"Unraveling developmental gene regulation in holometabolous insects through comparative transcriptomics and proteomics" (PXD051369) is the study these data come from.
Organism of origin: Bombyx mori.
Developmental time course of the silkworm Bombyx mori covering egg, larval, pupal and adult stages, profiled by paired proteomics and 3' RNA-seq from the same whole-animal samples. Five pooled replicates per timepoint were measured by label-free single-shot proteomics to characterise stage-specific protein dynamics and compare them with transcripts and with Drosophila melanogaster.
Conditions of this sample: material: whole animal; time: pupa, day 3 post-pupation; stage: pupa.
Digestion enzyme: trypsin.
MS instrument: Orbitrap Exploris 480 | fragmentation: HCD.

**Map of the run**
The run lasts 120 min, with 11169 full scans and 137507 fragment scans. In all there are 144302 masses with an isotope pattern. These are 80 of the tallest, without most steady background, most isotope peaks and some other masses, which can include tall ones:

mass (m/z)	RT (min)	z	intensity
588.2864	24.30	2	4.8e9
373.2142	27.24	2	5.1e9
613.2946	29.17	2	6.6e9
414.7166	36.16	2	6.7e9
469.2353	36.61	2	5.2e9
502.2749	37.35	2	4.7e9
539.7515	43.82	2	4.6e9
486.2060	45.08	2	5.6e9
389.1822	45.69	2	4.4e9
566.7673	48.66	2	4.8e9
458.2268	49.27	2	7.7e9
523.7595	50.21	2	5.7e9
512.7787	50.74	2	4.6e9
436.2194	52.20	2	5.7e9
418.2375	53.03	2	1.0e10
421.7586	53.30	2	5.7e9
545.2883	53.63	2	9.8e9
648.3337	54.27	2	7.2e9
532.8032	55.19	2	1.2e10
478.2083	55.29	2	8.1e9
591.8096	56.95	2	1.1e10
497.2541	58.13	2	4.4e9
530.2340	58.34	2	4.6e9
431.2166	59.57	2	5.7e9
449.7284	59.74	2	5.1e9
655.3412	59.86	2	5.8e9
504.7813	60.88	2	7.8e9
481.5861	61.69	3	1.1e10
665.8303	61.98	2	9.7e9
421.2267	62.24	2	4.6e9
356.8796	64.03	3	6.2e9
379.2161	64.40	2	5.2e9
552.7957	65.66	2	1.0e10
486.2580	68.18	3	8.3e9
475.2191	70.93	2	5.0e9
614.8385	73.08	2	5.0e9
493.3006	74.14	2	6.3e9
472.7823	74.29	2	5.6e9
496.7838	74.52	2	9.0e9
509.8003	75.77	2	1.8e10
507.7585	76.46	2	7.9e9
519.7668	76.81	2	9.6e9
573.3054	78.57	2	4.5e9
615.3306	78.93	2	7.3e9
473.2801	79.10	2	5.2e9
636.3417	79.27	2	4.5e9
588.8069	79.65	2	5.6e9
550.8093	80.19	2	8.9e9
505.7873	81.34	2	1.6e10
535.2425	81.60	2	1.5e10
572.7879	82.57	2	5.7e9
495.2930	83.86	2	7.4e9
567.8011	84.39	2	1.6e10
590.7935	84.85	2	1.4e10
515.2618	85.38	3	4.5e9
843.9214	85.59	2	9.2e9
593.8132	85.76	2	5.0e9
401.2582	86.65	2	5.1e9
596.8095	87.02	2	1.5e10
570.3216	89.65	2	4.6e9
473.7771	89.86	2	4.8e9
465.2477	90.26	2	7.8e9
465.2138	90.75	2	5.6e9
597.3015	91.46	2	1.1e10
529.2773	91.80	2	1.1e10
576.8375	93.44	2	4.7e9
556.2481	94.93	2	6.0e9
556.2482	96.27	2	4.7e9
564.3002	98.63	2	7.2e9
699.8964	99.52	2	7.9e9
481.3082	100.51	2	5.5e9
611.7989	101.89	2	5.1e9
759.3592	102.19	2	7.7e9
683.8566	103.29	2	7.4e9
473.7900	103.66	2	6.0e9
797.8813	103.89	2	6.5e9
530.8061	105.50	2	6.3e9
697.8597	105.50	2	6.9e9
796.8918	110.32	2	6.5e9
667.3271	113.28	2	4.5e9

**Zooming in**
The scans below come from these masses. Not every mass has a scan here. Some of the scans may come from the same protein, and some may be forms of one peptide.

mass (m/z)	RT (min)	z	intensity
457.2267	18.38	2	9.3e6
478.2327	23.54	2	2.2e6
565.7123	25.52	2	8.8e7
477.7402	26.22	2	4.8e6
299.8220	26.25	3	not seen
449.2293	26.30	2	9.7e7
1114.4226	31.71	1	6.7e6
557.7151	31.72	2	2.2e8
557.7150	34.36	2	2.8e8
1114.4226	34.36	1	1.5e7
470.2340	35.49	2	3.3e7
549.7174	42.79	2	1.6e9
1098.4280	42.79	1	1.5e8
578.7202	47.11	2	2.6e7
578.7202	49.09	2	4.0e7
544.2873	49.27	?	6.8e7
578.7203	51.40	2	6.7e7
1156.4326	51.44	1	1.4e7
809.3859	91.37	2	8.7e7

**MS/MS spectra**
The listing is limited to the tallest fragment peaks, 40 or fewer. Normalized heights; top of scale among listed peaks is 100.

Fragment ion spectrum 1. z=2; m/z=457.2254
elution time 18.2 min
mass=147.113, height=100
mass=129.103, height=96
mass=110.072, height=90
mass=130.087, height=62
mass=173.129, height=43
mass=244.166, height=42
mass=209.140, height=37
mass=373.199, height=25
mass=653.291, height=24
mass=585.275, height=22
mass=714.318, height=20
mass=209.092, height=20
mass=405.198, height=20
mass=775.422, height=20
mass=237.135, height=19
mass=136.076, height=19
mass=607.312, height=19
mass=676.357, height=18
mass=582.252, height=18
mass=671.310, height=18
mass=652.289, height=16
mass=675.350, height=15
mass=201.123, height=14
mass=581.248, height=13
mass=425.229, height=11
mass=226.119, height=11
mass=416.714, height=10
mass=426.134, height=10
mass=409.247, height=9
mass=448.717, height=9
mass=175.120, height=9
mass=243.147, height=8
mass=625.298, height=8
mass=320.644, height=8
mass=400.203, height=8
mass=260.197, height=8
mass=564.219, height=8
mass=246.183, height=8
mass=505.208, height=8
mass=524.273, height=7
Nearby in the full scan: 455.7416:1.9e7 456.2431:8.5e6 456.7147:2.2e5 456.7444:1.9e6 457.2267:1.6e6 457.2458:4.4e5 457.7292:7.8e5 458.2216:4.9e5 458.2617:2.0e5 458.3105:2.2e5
Best candidate: NKM[Oxidation]DYVK
Confidence in the match: near certain
Assigned peaks: 129.103 y1-H2O | 130.087 y1-NH3 | 136.076 Imm-Y | 147.113 y1 | 226.119 b2-NH3 | 243.147 b2 | 246.183 y2 | 400.203 y6²⁺ | 409.247 y3 | 425.229 prec-CH4SO²⁺ | 426.134 internal-M[Oxidation]DY | 448.717 prec-NH3²⁺ | 505.208 b4 | 524.273 y4 | 607.312 y5-CH4SO | 653.291 y5-H2O | 671.310 y5

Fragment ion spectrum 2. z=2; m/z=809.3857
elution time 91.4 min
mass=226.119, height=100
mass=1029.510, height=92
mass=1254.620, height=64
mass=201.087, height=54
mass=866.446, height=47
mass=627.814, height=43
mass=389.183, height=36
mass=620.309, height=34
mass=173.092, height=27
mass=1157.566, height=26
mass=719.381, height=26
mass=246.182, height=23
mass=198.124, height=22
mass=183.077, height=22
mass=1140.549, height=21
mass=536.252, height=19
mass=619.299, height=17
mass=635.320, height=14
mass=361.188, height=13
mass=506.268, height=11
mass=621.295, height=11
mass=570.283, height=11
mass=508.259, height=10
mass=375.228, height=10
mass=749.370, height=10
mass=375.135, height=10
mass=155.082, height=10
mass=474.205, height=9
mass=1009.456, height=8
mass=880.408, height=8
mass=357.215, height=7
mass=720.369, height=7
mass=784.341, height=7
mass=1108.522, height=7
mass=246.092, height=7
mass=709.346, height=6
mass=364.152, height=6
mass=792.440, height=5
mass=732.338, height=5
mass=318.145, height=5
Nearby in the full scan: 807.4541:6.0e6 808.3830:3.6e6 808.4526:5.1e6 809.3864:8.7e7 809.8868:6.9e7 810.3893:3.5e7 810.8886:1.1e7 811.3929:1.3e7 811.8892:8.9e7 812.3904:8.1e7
Best candidate: EAYPQYFVNMEVK
Confidence in the match: near certain
Assigned peaks: 173.092 a2 | 183.077 b2-H2O | 198.124 internal-PQ-CO | 201.087 b2 | 226.119 internal-PQ | 246.092 internal-NM | 246.182 y2 | 357.215 y3-H2O | 361.188 internal-FVN | 364.152 b3 | 375.135 internal-NME | 375.228 y3 | 389.183 internal-YPQ | 474.205 internal-VNME | 506.268 y4 | 536.252 internal-PQYF | 570.283 y9-H2O²⁺ | 619.299 y10-NH3²⁺ | 620.309 y5 | 627.814 y10²⁺ | 635.320 internal-PQYFV | 709.346 y11²⁺ | 719.381 y6 | 866.446 y7 | 1029.510 y8 | 1140.549 y9-NH3 | 1157.566 y9 | 1254.620 y10

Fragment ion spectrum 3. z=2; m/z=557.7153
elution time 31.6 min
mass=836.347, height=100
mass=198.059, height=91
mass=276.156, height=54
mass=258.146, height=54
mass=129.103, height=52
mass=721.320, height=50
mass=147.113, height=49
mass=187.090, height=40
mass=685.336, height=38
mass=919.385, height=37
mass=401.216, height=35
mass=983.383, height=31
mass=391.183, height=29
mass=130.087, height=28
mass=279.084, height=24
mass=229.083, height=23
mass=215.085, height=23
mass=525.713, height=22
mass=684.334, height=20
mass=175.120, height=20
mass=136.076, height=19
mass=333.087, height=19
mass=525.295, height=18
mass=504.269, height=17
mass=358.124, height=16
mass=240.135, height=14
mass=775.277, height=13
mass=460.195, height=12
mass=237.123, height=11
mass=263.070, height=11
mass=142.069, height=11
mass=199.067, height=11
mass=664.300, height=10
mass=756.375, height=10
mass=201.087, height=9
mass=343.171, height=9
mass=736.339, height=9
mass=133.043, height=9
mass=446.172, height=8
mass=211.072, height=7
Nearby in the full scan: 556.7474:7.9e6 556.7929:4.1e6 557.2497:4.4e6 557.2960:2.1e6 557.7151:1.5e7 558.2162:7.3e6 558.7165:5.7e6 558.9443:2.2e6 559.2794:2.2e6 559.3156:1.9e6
Best candidate: MM[Oxidation]DGC[Carbamidomethyl]LDEK
Confidence in the match: very likely
Not ruled out: M[Oxidation]MDGC[Carbamidomethyl]LDEK, long shot
Assigned peaks (best match): 129.103 y1-H2O | 130.087 y1-NH3 | 133.043 Imm-C(cam) | 147.113 y1 | 215.085 b2-CH4SO | 258.146 y2-H2O | 263.070 internal-M[Oxidation]D | 276.156 y2 | 279.084 b2 | 333.087 internal-DGC[Carbamidomethyl] | 391.183 y3 | 446.172 internal-DGC[Carbamidomethyl]L | 504.269 y4 | 525.713 prec-CH4SO²⁺ | 664.300 y5 | 721.320 y6 | 775.277 b7-CH4SO | 836.347 y7 | 919.385 y8-CH4SO | 983.383 y8

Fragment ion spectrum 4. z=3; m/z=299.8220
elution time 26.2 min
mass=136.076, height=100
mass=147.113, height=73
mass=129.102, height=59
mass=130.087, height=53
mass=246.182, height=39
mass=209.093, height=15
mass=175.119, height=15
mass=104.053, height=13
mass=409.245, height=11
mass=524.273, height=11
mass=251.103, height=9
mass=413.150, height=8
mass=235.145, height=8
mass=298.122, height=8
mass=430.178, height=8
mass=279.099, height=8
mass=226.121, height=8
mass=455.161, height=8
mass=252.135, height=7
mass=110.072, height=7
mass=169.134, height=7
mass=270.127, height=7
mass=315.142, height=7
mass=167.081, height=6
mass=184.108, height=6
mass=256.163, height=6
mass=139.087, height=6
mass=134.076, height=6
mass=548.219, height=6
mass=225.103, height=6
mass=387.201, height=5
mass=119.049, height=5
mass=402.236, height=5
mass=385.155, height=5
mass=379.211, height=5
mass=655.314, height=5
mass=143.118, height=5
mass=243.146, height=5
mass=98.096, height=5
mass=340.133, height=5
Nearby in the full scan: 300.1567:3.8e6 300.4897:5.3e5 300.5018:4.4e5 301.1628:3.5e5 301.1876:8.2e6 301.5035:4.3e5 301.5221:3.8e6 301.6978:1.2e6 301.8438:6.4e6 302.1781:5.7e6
Against scan 1, this peptide measures about 15.99 Da lighter. Shared peaks include that scan's b2, y1, y2, y3 and y4. Shifted by that mass: that scan's y5 to 655.314.
Best candidate: NKMDYVK
Confidence in the match: near certain
Assigned peaks: 104.053 Imm-M | 129.102 y1-H2O | 130.087 y1-NH3 | 136.076 Imm-Y | 147.113 y1 | 226.121 b2-NH3 | 243.146 b2 | 246.182 y2 | 251.103 internal-DY-CO | 279.099 internal-DY | 409.245 y3 | 524.273 y4 | 655.314 y5

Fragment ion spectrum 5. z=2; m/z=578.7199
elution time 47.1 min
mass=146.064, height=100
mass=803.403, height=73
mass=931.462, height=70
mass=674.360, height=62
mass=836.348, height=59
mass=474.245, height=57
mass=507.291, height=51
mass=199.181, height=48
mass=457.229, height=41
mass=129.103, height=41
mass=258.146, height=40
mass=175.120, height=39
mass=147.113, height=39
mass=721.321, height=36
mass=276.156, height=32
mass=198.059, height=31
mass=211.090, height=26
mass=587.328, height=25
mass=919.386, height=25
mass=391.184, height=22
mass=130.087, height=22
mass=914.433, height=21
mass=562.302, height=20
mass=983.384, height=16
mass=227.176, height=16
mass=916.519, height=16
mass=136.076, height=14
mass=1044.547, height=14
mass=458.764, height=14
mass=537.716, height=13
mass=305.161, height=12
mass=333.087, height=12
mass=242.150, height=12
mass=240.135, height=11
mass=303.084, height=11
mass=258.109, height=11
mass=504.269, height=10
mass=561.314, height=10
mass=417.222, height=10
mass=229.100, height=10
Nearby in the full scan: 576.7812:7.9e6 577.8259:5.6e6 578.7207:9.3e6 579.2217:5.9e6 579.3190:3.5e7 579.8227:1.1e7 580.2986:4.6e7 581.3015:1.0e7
Relative to scan 3, this peptide measures about 42.01 Da heavier. Shared peaks include scan 3's y1, y2, y3, y4, y6, y7 and y8.
Best candidate: [Acetyl]-MM[Oxidation]DGC[Carbamidomethyl]LDEK
Confidence in the match: very likely
Assigned peaks: 129.103 y1-H2O | 130.087 y1-NH3 | 146.064 a1 | 147.113 y1 | 258.146 y2-H2O | 276.156 y2 | 303.084 b2-H2O | 333.087 internal-DGC[Carbamidomethyl] | 391.184 y3 | 504.269 y4 | 721.321 y6 | 836.348 y7 | 919.386 y8-CH4SO | 983.384 y8

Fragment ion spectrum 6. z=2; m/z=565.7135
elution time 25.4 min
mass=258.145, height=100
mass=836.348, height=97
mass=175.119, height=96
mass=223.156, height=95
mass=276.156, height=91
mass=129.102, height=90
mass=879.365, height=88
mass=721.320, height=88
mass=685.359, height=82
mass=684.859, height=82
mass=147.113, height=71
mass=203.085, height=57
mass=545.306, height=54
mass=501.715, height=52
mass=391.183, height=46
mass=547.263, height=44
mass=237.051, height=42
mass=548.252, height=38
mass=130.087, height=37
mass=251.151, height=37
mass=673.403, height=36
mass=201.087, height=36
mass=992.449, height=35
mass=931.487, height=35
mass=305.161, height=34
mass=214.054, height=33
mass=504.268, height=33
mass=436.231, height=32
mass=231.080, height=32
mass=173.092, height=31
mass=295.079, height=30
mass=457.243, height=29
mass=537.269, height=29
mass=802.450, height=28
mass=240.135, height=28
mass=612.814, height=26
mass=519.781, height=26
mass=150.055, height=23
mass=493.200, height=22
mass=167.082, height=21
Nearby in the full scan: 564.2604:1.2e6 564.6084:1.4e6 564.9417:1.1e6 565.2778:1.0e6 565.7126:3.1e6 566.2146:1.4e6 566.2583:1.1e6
Relative to scan 3, this peptide measures about 16.00 Da heavier. The peaks in common include that scan's y1, y2, y3, y4, y6 and y7. Shifted by that mass: that scan's b2 to 295.079.
Best candidate: M[Oxidation]M[Oxidation]DGC[Carbamidomethyl]LDEK
Confidence in the match: near certain
Assigned peaks: 129.102 y1-H2O | 130.087 y1-NH3 | 147.113 y1 | 231.080 b2-CH4SO | 258.145 y2-H2O | 276.156 y2 | 295.079 b2 | 391.183 y3 | 504.268 y4 | 721.320 y6 | 836.348 y7

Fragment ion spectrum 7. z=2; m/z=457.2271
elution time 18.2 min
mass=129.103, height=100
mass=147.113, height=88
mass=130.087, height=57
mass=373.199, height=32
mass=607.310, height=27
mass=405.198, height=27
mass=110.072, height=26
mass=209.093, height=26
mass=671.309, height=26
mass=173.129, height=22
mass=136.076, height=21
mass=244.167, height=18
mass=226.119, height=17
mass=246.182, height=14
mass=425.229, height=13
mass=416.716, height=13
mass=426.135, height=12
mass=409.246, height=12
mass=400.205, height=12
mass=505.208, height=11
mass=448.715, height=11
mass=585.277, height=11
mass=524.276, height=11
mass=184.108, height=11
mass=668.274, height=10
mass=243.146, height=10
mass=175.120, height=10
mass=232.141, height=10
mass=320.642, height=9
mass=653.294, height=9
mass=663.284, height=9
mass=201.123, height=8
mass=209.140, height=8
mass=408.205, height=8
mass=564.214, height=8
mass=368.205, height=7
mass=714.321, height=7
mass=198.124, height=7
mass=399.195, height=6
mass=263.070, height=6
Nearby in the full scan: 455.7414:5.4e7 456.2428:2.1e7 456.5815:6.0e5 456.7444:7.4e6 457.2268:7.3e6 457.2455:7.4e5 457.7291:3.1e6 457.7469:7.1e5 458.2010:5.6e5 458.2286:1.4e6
Same precursor as scan 1 and at about the same time. The peaks in common include that scan's b2, b4, y1, y2, y3, y4, y5 and y6²⁺.
Best candidate: NKM[Oxidation]DYVK
Confidence in the match: near certain
Assigned peaks: 129.103 y1-H2O | 130.087 y1-NH3 | 136.076 Imm-Y | 147.113 y1 | 226.119 b2-NH3 | 243.146 b2 | 246.182 y2 | 263.070 internal-M[Oxidation]D | 368.205 y6-CH4SO²⁺ | 400.205 y6²⁺ | 409.246 y3 | 425.229 prec-CH4SO²⁺ | 426.135 internal-M[Oxidation]DY | 448.715 prec-NH3²⁺ | 505.208 b4 | 524.276 y4 | 607.310 y5-CH4SO | 653.294 y5-H2O | 668.274 b5 | 671.309 y5

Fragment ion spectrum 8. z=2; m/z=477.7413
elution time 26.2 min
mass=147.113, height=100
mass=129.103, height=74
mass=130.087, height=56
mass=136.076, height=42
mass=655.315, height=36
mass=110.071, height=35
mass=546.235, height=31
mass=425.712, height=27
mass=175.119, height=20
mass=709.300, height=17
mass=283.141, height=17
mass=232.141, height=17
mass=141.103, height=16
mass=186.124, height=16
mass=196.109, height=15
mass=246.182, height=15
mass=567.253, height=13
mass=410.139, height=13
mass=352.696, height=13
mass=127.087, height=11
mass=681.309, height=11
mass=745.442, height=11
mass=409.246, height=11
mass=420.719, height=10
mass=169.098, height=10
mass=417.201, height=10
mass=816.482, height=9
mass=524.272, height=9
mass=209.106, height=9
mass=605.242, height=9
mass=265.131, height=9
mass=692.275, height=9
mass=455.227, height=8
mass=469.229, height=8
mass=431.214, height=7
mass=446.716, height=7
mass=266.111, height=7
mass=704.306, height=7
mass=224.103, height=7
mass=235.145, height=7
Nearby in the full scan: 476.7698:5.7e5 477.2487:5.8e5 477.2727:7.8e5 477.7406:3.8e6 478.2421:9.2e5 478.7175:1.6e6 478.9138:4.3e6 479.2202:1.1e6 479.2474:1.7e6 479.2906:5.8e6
Against scan 4, this peptide measures about 57.02 Da heavier. The peaks in common include scan 4's y1, y2, y3, y4 and y5.
Best candidate: NK[Carbamidomethyl]MDYVK
Confidence in the match: likely
Not ruled out: [Carbamidomethyl]-NKMDYVK, long shot
Assigned peaks (best match): 129.103 y1-H2O | 130.087 y1-NH3 | 136.076 Imm-Y | 147.113 y1 | 246.182 y2 | 283.141 b2-NH3 | 409.246 y3 | 410.139 internal-MDY | 420.719 y6²⁺ | 469.229 prec-NH3²⁺ | 524.272 y4 | 546.235 b4 | 655.315 y5 | 681.309 a5 | 692.275 b5-NH3 | 709.300 b5

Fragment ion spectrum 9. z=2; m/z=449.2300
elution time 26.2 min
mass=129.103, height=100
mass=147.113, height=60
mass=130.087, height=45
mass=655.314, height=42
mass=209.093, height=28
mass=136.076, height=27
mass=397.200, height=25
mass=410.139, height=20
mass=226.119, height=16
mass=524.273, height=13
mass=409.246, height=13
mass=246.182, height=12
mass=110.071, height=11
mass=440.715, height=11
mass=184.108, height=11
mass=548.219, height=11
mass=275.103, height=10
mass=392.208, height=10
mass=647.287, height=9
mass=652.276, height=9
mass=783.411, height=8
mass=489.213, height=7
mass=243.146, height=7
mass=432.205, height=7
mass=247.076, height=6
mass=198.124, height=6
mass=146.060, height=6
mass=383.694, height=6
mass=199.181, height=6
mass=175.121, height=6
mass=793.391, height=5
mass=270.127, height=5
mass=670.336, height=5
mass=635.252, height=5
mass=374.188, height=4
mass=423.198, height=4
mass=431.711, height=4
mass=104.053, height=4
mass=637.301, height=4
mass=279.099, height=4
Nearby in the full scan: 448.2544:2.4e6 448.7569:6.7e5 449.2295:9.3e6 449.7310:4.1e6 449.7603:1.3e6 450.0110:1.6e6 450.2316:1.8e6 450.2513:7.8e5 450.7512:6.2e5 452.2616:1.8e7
Same neutral mass as scan 4, in a different charge state and at about the same time. Recurring here: scan 4's b2, y1, y2, y3, y4 and y5.
Best candidate: NKMDYVK
Confidence in the match: near certain
Assigned peaks: 104.053 Imm-M | 129.103 y1-H2O | 130.087 y1-NH3 | 136.076 Imm-Y | 147.113 y1 | 226.119 b2-NH3 | 243.146 b2 | 246.182 y2 | 247.076 internal-MD | 279.099 internal-DY | 374.188 b3 | 383.694 y6-NH3²⁺ | 392.208 y6²⁺ | 409.246 y3 | 410.139 internal-MDY | 440.715 prec-NH3²⁺ | 489.213 b4 | 524.273 y4 | 635.252 b5-NH3 | 637.301 y5-H2O | 652.276 b5 | 655.314 y5 | 783.411 y6

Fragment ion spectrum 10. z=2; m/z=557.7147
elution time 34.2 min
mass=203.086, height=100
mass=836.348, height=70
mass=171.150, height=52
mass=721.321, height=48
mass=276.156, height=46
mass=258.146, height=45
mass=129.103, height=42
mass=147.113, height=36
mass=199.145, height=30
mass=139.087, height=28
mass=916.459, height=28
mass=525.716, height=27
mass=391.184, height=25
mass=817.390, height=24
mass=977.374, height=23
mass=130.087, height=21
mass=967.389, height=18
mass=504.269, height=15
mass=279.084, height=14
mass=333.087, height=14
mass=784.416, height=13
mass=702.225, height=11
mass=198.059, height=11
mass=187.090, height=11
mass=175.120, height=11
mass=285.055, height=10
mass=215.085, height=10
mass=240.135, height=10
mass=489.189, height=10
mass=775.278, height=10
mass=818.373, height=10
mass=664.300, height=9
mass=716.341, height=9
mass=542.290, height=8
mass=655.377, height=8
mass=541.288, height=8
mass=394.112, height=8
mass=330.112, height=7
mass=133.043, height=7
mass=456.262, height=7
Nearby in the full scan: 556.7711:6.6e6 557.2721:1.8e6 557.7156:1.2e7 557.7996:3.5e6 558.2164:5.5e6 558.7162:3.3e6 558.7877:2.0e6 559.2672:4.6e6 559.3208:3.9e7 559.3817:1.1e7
Same precursor as scan 3, but 3 min later. A modification may sit on another residue here, which would move the fragments between the two sites. Recurring here: that scan's b2, y1, y2, y3, y4, y5, y6 and y7.
Best candidate: M[Oxidation]MDGC[Carbamidomethyl]LDEK
Confidence in the match: near certain
Assigned peaks: 129.103 y1-H2O | 130.087 y1-NH3 | 133.043 Imm-C(cam) | 147.113 y1 | 215.085 b2-CH4SO | 258.146 y2-H2O | 276.156 y2 | 279.084 b2 | 330.112 b3-CH4SO | 333.087 internal-DGC[Carbamidomethyl] | 391.184 y3 | 394.112 b3 | 504.269 y4 | 525.716 prec-CH4SO²⁺ | 664.300 y5 | 721.321 y6 | 775.278 b7-CH4SO | 836.348 y7 | 967.389 y8

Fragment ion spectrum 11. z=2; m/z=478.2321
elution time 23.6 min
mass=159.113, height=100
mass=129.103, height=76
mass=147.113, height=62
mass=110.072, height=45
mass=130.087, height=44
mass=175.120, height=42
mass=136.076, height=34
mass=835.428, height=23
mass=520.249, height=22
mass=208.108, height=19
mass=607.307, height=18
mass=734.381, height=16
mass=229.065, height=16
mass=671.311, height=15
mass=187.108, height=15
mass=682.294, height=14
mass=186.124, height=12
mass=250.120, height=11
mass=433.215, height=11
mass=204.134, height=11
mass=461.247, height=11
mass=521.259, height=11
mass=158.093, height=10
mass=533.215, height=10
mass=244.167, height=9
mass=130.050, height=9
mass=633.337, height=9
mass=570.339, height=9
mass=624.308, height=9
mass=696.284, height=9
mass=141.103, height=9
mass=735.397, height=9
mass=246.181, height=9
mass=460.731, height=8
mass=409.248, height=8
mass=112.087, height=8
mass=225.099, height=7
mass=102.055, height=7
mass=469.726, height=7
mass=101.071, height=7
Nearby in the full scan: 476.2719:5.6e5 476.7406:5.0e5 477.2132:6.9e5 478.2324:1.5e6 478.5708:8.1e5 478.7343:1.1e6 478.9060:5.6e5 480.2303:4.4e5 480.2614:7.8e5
Relative to scan 7, this peptide measures about 42.01 Da heavier. Recurring here: scan 7's y1, y2, y3 and y5.
Best candidate: [Acetyl]-NKM[Oxidation]DYVK
Confidence in the match: very likely
Assigned peaks: 129.103 y1-H2O | 130.087 y1-NH3 | 136.076 Imm-Y | 147.113 y1 | 246.181 y2 | 409.248 y3 | 469.726 prec-NH3²⁺ | 607.307 y5-CH4SO | 671.311 y5

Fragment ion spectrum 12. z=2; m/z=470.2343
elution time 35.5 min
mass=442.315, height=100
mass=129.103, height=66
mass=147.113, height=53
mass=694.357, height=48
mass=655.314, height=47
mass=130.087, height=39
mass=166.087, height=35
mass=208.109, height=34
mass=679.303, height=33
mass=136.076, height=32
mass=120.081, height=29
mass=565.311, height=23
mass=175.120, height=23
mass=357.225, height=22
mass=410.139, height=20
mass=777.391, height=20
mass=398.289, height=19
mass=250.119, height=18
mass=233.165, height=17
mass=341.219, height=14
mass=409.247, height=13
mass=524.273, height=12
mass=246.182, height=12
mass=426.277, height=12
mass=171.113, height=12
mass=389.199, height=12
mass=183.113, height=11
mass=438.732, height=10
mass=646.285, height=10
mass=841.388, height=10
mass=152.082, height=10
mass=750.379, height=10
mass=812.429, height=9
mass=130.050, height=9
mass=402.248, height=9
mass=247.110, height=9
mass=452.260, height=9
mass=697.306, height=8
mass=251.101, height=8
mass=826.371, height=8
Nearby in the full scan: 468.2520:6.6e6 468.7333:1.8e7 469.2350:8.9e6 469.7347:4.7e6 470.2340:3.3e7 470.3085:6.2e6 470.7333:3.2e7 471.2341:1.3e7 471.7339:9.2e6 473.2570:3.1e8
Relative to scan 11, this peptide measures about 16.00 Da lighter. Shared peaks include that scan's y1, y2 and y3. Moved by the same mass: that scan's y5 to 655.314.
Best candidate: [Acetyl]-NKMDYVK
Confidence in the match: very likely
Assigned peaks: 129.103 y1-H2O | 130.087 y1-NH3 | 136.076 Imm-Y | 147.113 y1 | 246.182 y2 | 409.247 y3 | 410.139 internal-MDY | 524.273 y4 | 655.314 y5

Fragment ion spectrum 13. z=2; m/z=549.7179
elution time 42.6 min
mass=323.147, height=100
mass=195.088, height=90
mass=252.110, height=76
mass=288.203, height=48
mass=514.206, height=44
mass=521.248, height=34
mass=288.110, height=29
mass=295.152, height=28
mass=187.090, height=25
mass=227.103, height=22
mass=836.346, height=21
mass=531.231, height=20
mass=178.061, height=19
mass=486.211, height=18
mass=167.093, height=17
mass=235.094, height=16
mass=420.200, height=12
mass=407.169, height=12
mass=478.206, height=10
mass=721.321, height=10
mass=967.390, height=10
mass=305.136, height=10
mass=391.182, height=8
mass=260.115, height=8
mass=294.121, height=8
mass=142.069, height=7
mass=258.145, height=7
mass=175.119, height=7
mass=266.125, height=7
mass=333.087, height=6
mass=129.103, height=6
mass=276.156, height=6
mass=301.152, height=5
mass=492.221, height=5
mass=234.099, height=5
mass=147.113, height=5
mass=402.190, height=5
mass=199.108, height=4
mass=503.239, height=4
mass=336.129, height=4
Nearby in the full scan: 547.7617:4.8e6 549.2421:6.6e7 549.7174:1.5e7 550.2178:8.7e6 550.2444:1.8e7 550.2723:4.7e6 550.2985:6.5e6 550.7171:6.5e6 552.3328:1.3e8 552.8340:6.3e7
Compared with scan 10, this peptide measures about 15.99 Da lighter. Shared peaks include that scan's y1, y2, y3, y6, y7 and y8.
Best candidate: MMDGC[Carbamidomethyl]LDEK
Confidence in the match: very likely
Assigned peaks: 129.103 y1-H2O | 147.113 y1 | 235.094 a2 | 258.145 y2-H2O | 276.156 y2 | 391.182 y3 | 721.321 y6 | 836.346 y7 | 967.390 y8

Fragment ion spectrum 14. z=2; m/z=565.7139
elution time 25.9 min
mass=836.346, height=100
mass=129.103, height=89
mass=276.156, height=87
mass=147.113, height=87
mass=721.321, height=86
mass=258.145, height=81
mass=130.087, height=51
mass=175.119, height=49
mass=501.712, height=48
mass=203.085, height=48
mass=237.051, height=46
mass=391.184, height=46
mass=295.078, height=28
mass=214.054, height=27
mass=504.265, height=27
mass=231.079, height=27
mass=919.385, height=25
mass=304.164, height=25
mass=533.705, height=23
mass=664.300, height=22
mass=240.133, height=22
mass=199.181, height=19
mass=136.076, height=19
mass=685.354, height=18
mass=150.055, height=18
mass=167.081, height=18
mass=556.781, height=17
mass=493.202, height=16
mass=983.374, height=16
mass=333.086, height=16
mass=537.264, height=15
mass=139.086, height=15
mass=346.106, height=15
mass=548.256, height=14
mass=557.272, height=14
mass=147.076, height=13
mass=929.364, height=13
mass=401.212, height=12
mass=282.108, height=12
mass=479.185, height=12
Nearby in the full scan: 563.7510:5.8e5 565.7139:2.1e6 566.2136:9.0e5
Same precursor as scan 6. The peaks in common include that scan's b2, y1, y2, y3, y4, y6 and y7.
Best candidate: M[Oxidation]M[Oxidation]DGC[Carbamidomethyl]LDEK
Confidence in the match: near certain
Assigned peaks: 129.103 y1-H2O | 130.087 y1-NH3 | 147.113 y1 | 231.079 b2-CH4SO | 258.145 y2-H2O | 276.156 y2 | 295.078 b2 | 333.086 internal-DGC[Carbamidomethyl] | 346.106 b3-CH4SO | 391.184 y3 | 504.265 y4 | 664.300 y5 | 721.321 y6 | 836.346 y7 | 919.385 y8-CH4SO | 983.374 y8

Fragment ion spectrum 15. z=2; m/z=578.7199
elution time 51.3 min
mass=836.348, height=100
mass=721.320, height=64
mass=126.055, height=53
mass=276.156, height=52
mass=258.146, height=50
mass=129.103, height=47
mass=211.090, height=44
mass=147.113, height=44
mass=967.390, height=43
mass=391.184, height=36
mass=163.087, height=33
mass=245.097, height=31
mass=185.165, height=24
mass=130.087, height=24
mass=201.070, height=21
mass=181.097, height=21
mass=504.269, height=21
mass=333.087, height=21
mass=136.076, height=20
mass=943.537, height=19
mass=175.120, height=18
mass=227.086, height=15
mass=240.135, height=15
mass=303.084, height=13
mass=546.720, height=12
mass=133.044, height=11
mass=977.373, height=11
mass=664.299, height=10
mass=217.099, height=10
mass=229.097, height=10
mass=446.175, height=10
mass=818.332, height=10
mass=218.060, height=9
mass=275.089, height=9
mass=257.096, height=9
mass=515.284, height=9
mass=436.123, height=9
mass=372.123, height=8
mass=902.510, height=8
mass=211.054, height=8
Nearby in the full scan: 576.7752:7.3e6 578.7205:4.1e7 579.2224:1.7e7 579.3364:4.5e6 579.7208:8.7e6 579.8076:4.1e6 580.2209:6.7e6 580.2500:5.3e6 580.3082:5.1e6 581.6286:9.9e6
The same precursor as scan 5, but 4 min later. A modification may sit on another residue here, which would move the fragments between the two sites. The peaks in common include that scan's y1, y2, y3, y4, y6 and y7.
Best candidate: [Acetyl]-M[Oxidation]MDGC[Carbamidomethyl]LDEK
Confidence in the match: very likely
Assigned peaks: 129.103 y1-H2O | 130.087 y1-NH3 | 133.044 Imm-C(cam) | 147.113 y1 | 218.060 internal-GC[Carbamidomethyl] | 257.096 b2-CH4SO | 258.146 y2-H2O | 276.156 y2 | 303.084 b2-H2O | 333.087 internal-DGC[Carbamidomethyl] | 372.123 b3-CH4SO | 391.184 y3 | 436.123 b3 | 446.175 internal-DGC[Carbamidomethyl]L | 504.269 y4 | 546.720 prec-CH4SO²⁺ | 664.299 y5 | 721.320 y6 | 818.332 y7-H2O | 836.348 y7 | 967.390 y8

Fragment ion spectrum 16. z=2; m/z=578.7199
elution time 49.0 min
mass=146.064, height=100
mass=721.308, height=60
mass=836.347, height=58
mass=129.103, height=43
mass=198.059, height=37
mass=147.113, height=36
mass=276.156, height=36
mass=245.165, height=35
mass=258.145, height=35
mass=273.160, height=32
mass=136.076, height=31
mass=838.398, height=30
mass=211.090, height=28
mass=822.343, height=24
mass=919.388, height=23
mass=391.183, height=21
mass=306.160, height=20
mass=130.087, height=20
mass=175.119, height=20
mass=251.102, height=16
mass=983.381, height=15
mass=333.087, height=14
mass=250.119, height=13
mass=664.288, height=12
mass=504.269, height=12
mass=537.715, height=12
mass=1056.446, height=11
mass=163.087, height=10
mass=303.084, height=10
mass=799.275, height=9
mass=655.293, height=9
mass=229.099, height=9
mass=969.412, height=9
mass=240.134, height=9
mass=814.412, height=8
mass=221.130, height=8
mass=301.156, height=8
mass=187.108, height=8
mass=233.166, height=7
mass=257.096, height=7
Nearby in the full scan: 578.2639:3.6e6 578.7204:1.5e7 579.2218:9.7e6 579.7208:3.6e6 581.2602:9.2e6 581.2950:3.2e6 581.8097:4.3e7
The same precursor as scan 5, but 2 min later. The peaks in common include that scan's y1, y2, y3, y4, y7 and y8.
Best candidate: [Acetyl]-MM[Oxidation]DGC[Carbamidomethyl]LDEK
Confidence in the match: likely
Assigned peaks: 129.103 y1-H2O | 130.087 y1-NH3 | 146.064 a1 | 147.113 y1 | 257.096 b2-CH4SO | 258.145 y2-H2O | 276.156 y2 | 303.084 b2-H2O | 333.087 internal-DGC[Carbamidomethyl] | 391.183 y3 | 504.269 y4 | 836.347 y7 | 919.388 y8-CH4SO | 983.381 y8

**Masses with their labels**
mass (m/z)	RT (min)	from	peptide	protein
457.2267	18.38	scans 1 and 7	NKM[Oxidation]DYVK	Arylphorin (G9I6Y1)
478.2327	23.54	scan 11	[Acetyl]-NKM[Oxidation]DYVK	Arylphorin (G9I6Y1)
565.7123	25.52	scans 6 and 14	M[Oxidation]M[Oxidation]DGC[Carbamidomethyl]LDEK	Arylphorin (G9I6Y1)
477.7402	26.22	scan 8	NK[Carbamidomethyl]MDYVK (site uncertain)	Arylphorin (G9I6Y1)
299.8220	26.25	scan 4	NKMDYVK	Arylphorin (G9I6Y1)
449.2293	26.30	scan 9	NKMDYVK	Arylphorin (G9I6Y1)
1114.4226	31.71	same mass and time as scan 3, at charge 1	MM[Oxidation]DGC[Carbamidomethyl]LDEK (site uncertain)	Arylphorin (G9I6Y1)
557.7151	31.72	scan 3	MM[Oxidation]DGC[Carbamidomethyl]LDEK (site uncertain)	Arylphorin (G9I6Y1)
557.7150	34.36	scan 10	M[Oxidation]MDGC[Carbamidomethyl]LDEK	Arylphorin (G9I6Y1)
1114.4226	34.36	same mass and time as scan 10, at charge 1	M[Oxidation]MDGC[Carbamidomethyl]LDEK	Arylphorin (G9I6Y1)
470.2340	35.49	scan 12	[Acetyl]-NKMDYVK	Arylphorin (G9I6Y1)
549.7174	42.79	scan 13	MMDGC[Carbamidomethyl]LDEK	Arylphorin (G9I6Y1)
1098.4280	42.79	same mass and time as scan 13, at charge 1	MMDGC[Carbamidomethyl]LDEK	Arylphorin (G9I6Y1)
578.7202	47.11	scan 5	[Acetyl]-MM[Oxidation]DGC[Carbamidomethyl]LDEK	Arylphorin (G9I6Y1)
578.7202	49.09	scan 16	[Acetyl]-MM[Oxidation]DGC[Carbamidomethyl]LDEK (uncertain)	Arylphorin (G9I6Y1), if the peptide is right
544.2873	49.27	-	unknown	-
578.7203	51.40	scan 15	[Acetyl]-M[Oxidation]MDGC[Carbamidomethyl]LDEK	Arylphorin (G9I6Y1)
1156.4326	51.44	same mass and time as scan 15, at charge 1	[Acetyl]-M[Oxidation]MDGC[Carbamidomethyl]LDEK	Arylphorin (G9I6Y1)
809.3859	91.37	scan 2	EAYPQYFVNMEVK	Arylphorin (G9I6Y1)

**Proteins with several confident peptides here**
- Scans 1, 2, 3, 4, 5, 6, 7, 8, 9, 10, 11, 12, 13, 14 and 15: 3 peptides of Arylphorin (100862800, G9I6Y1). These scans cover residues 161-189 of its 696 residues. Scan 16 may belong here too.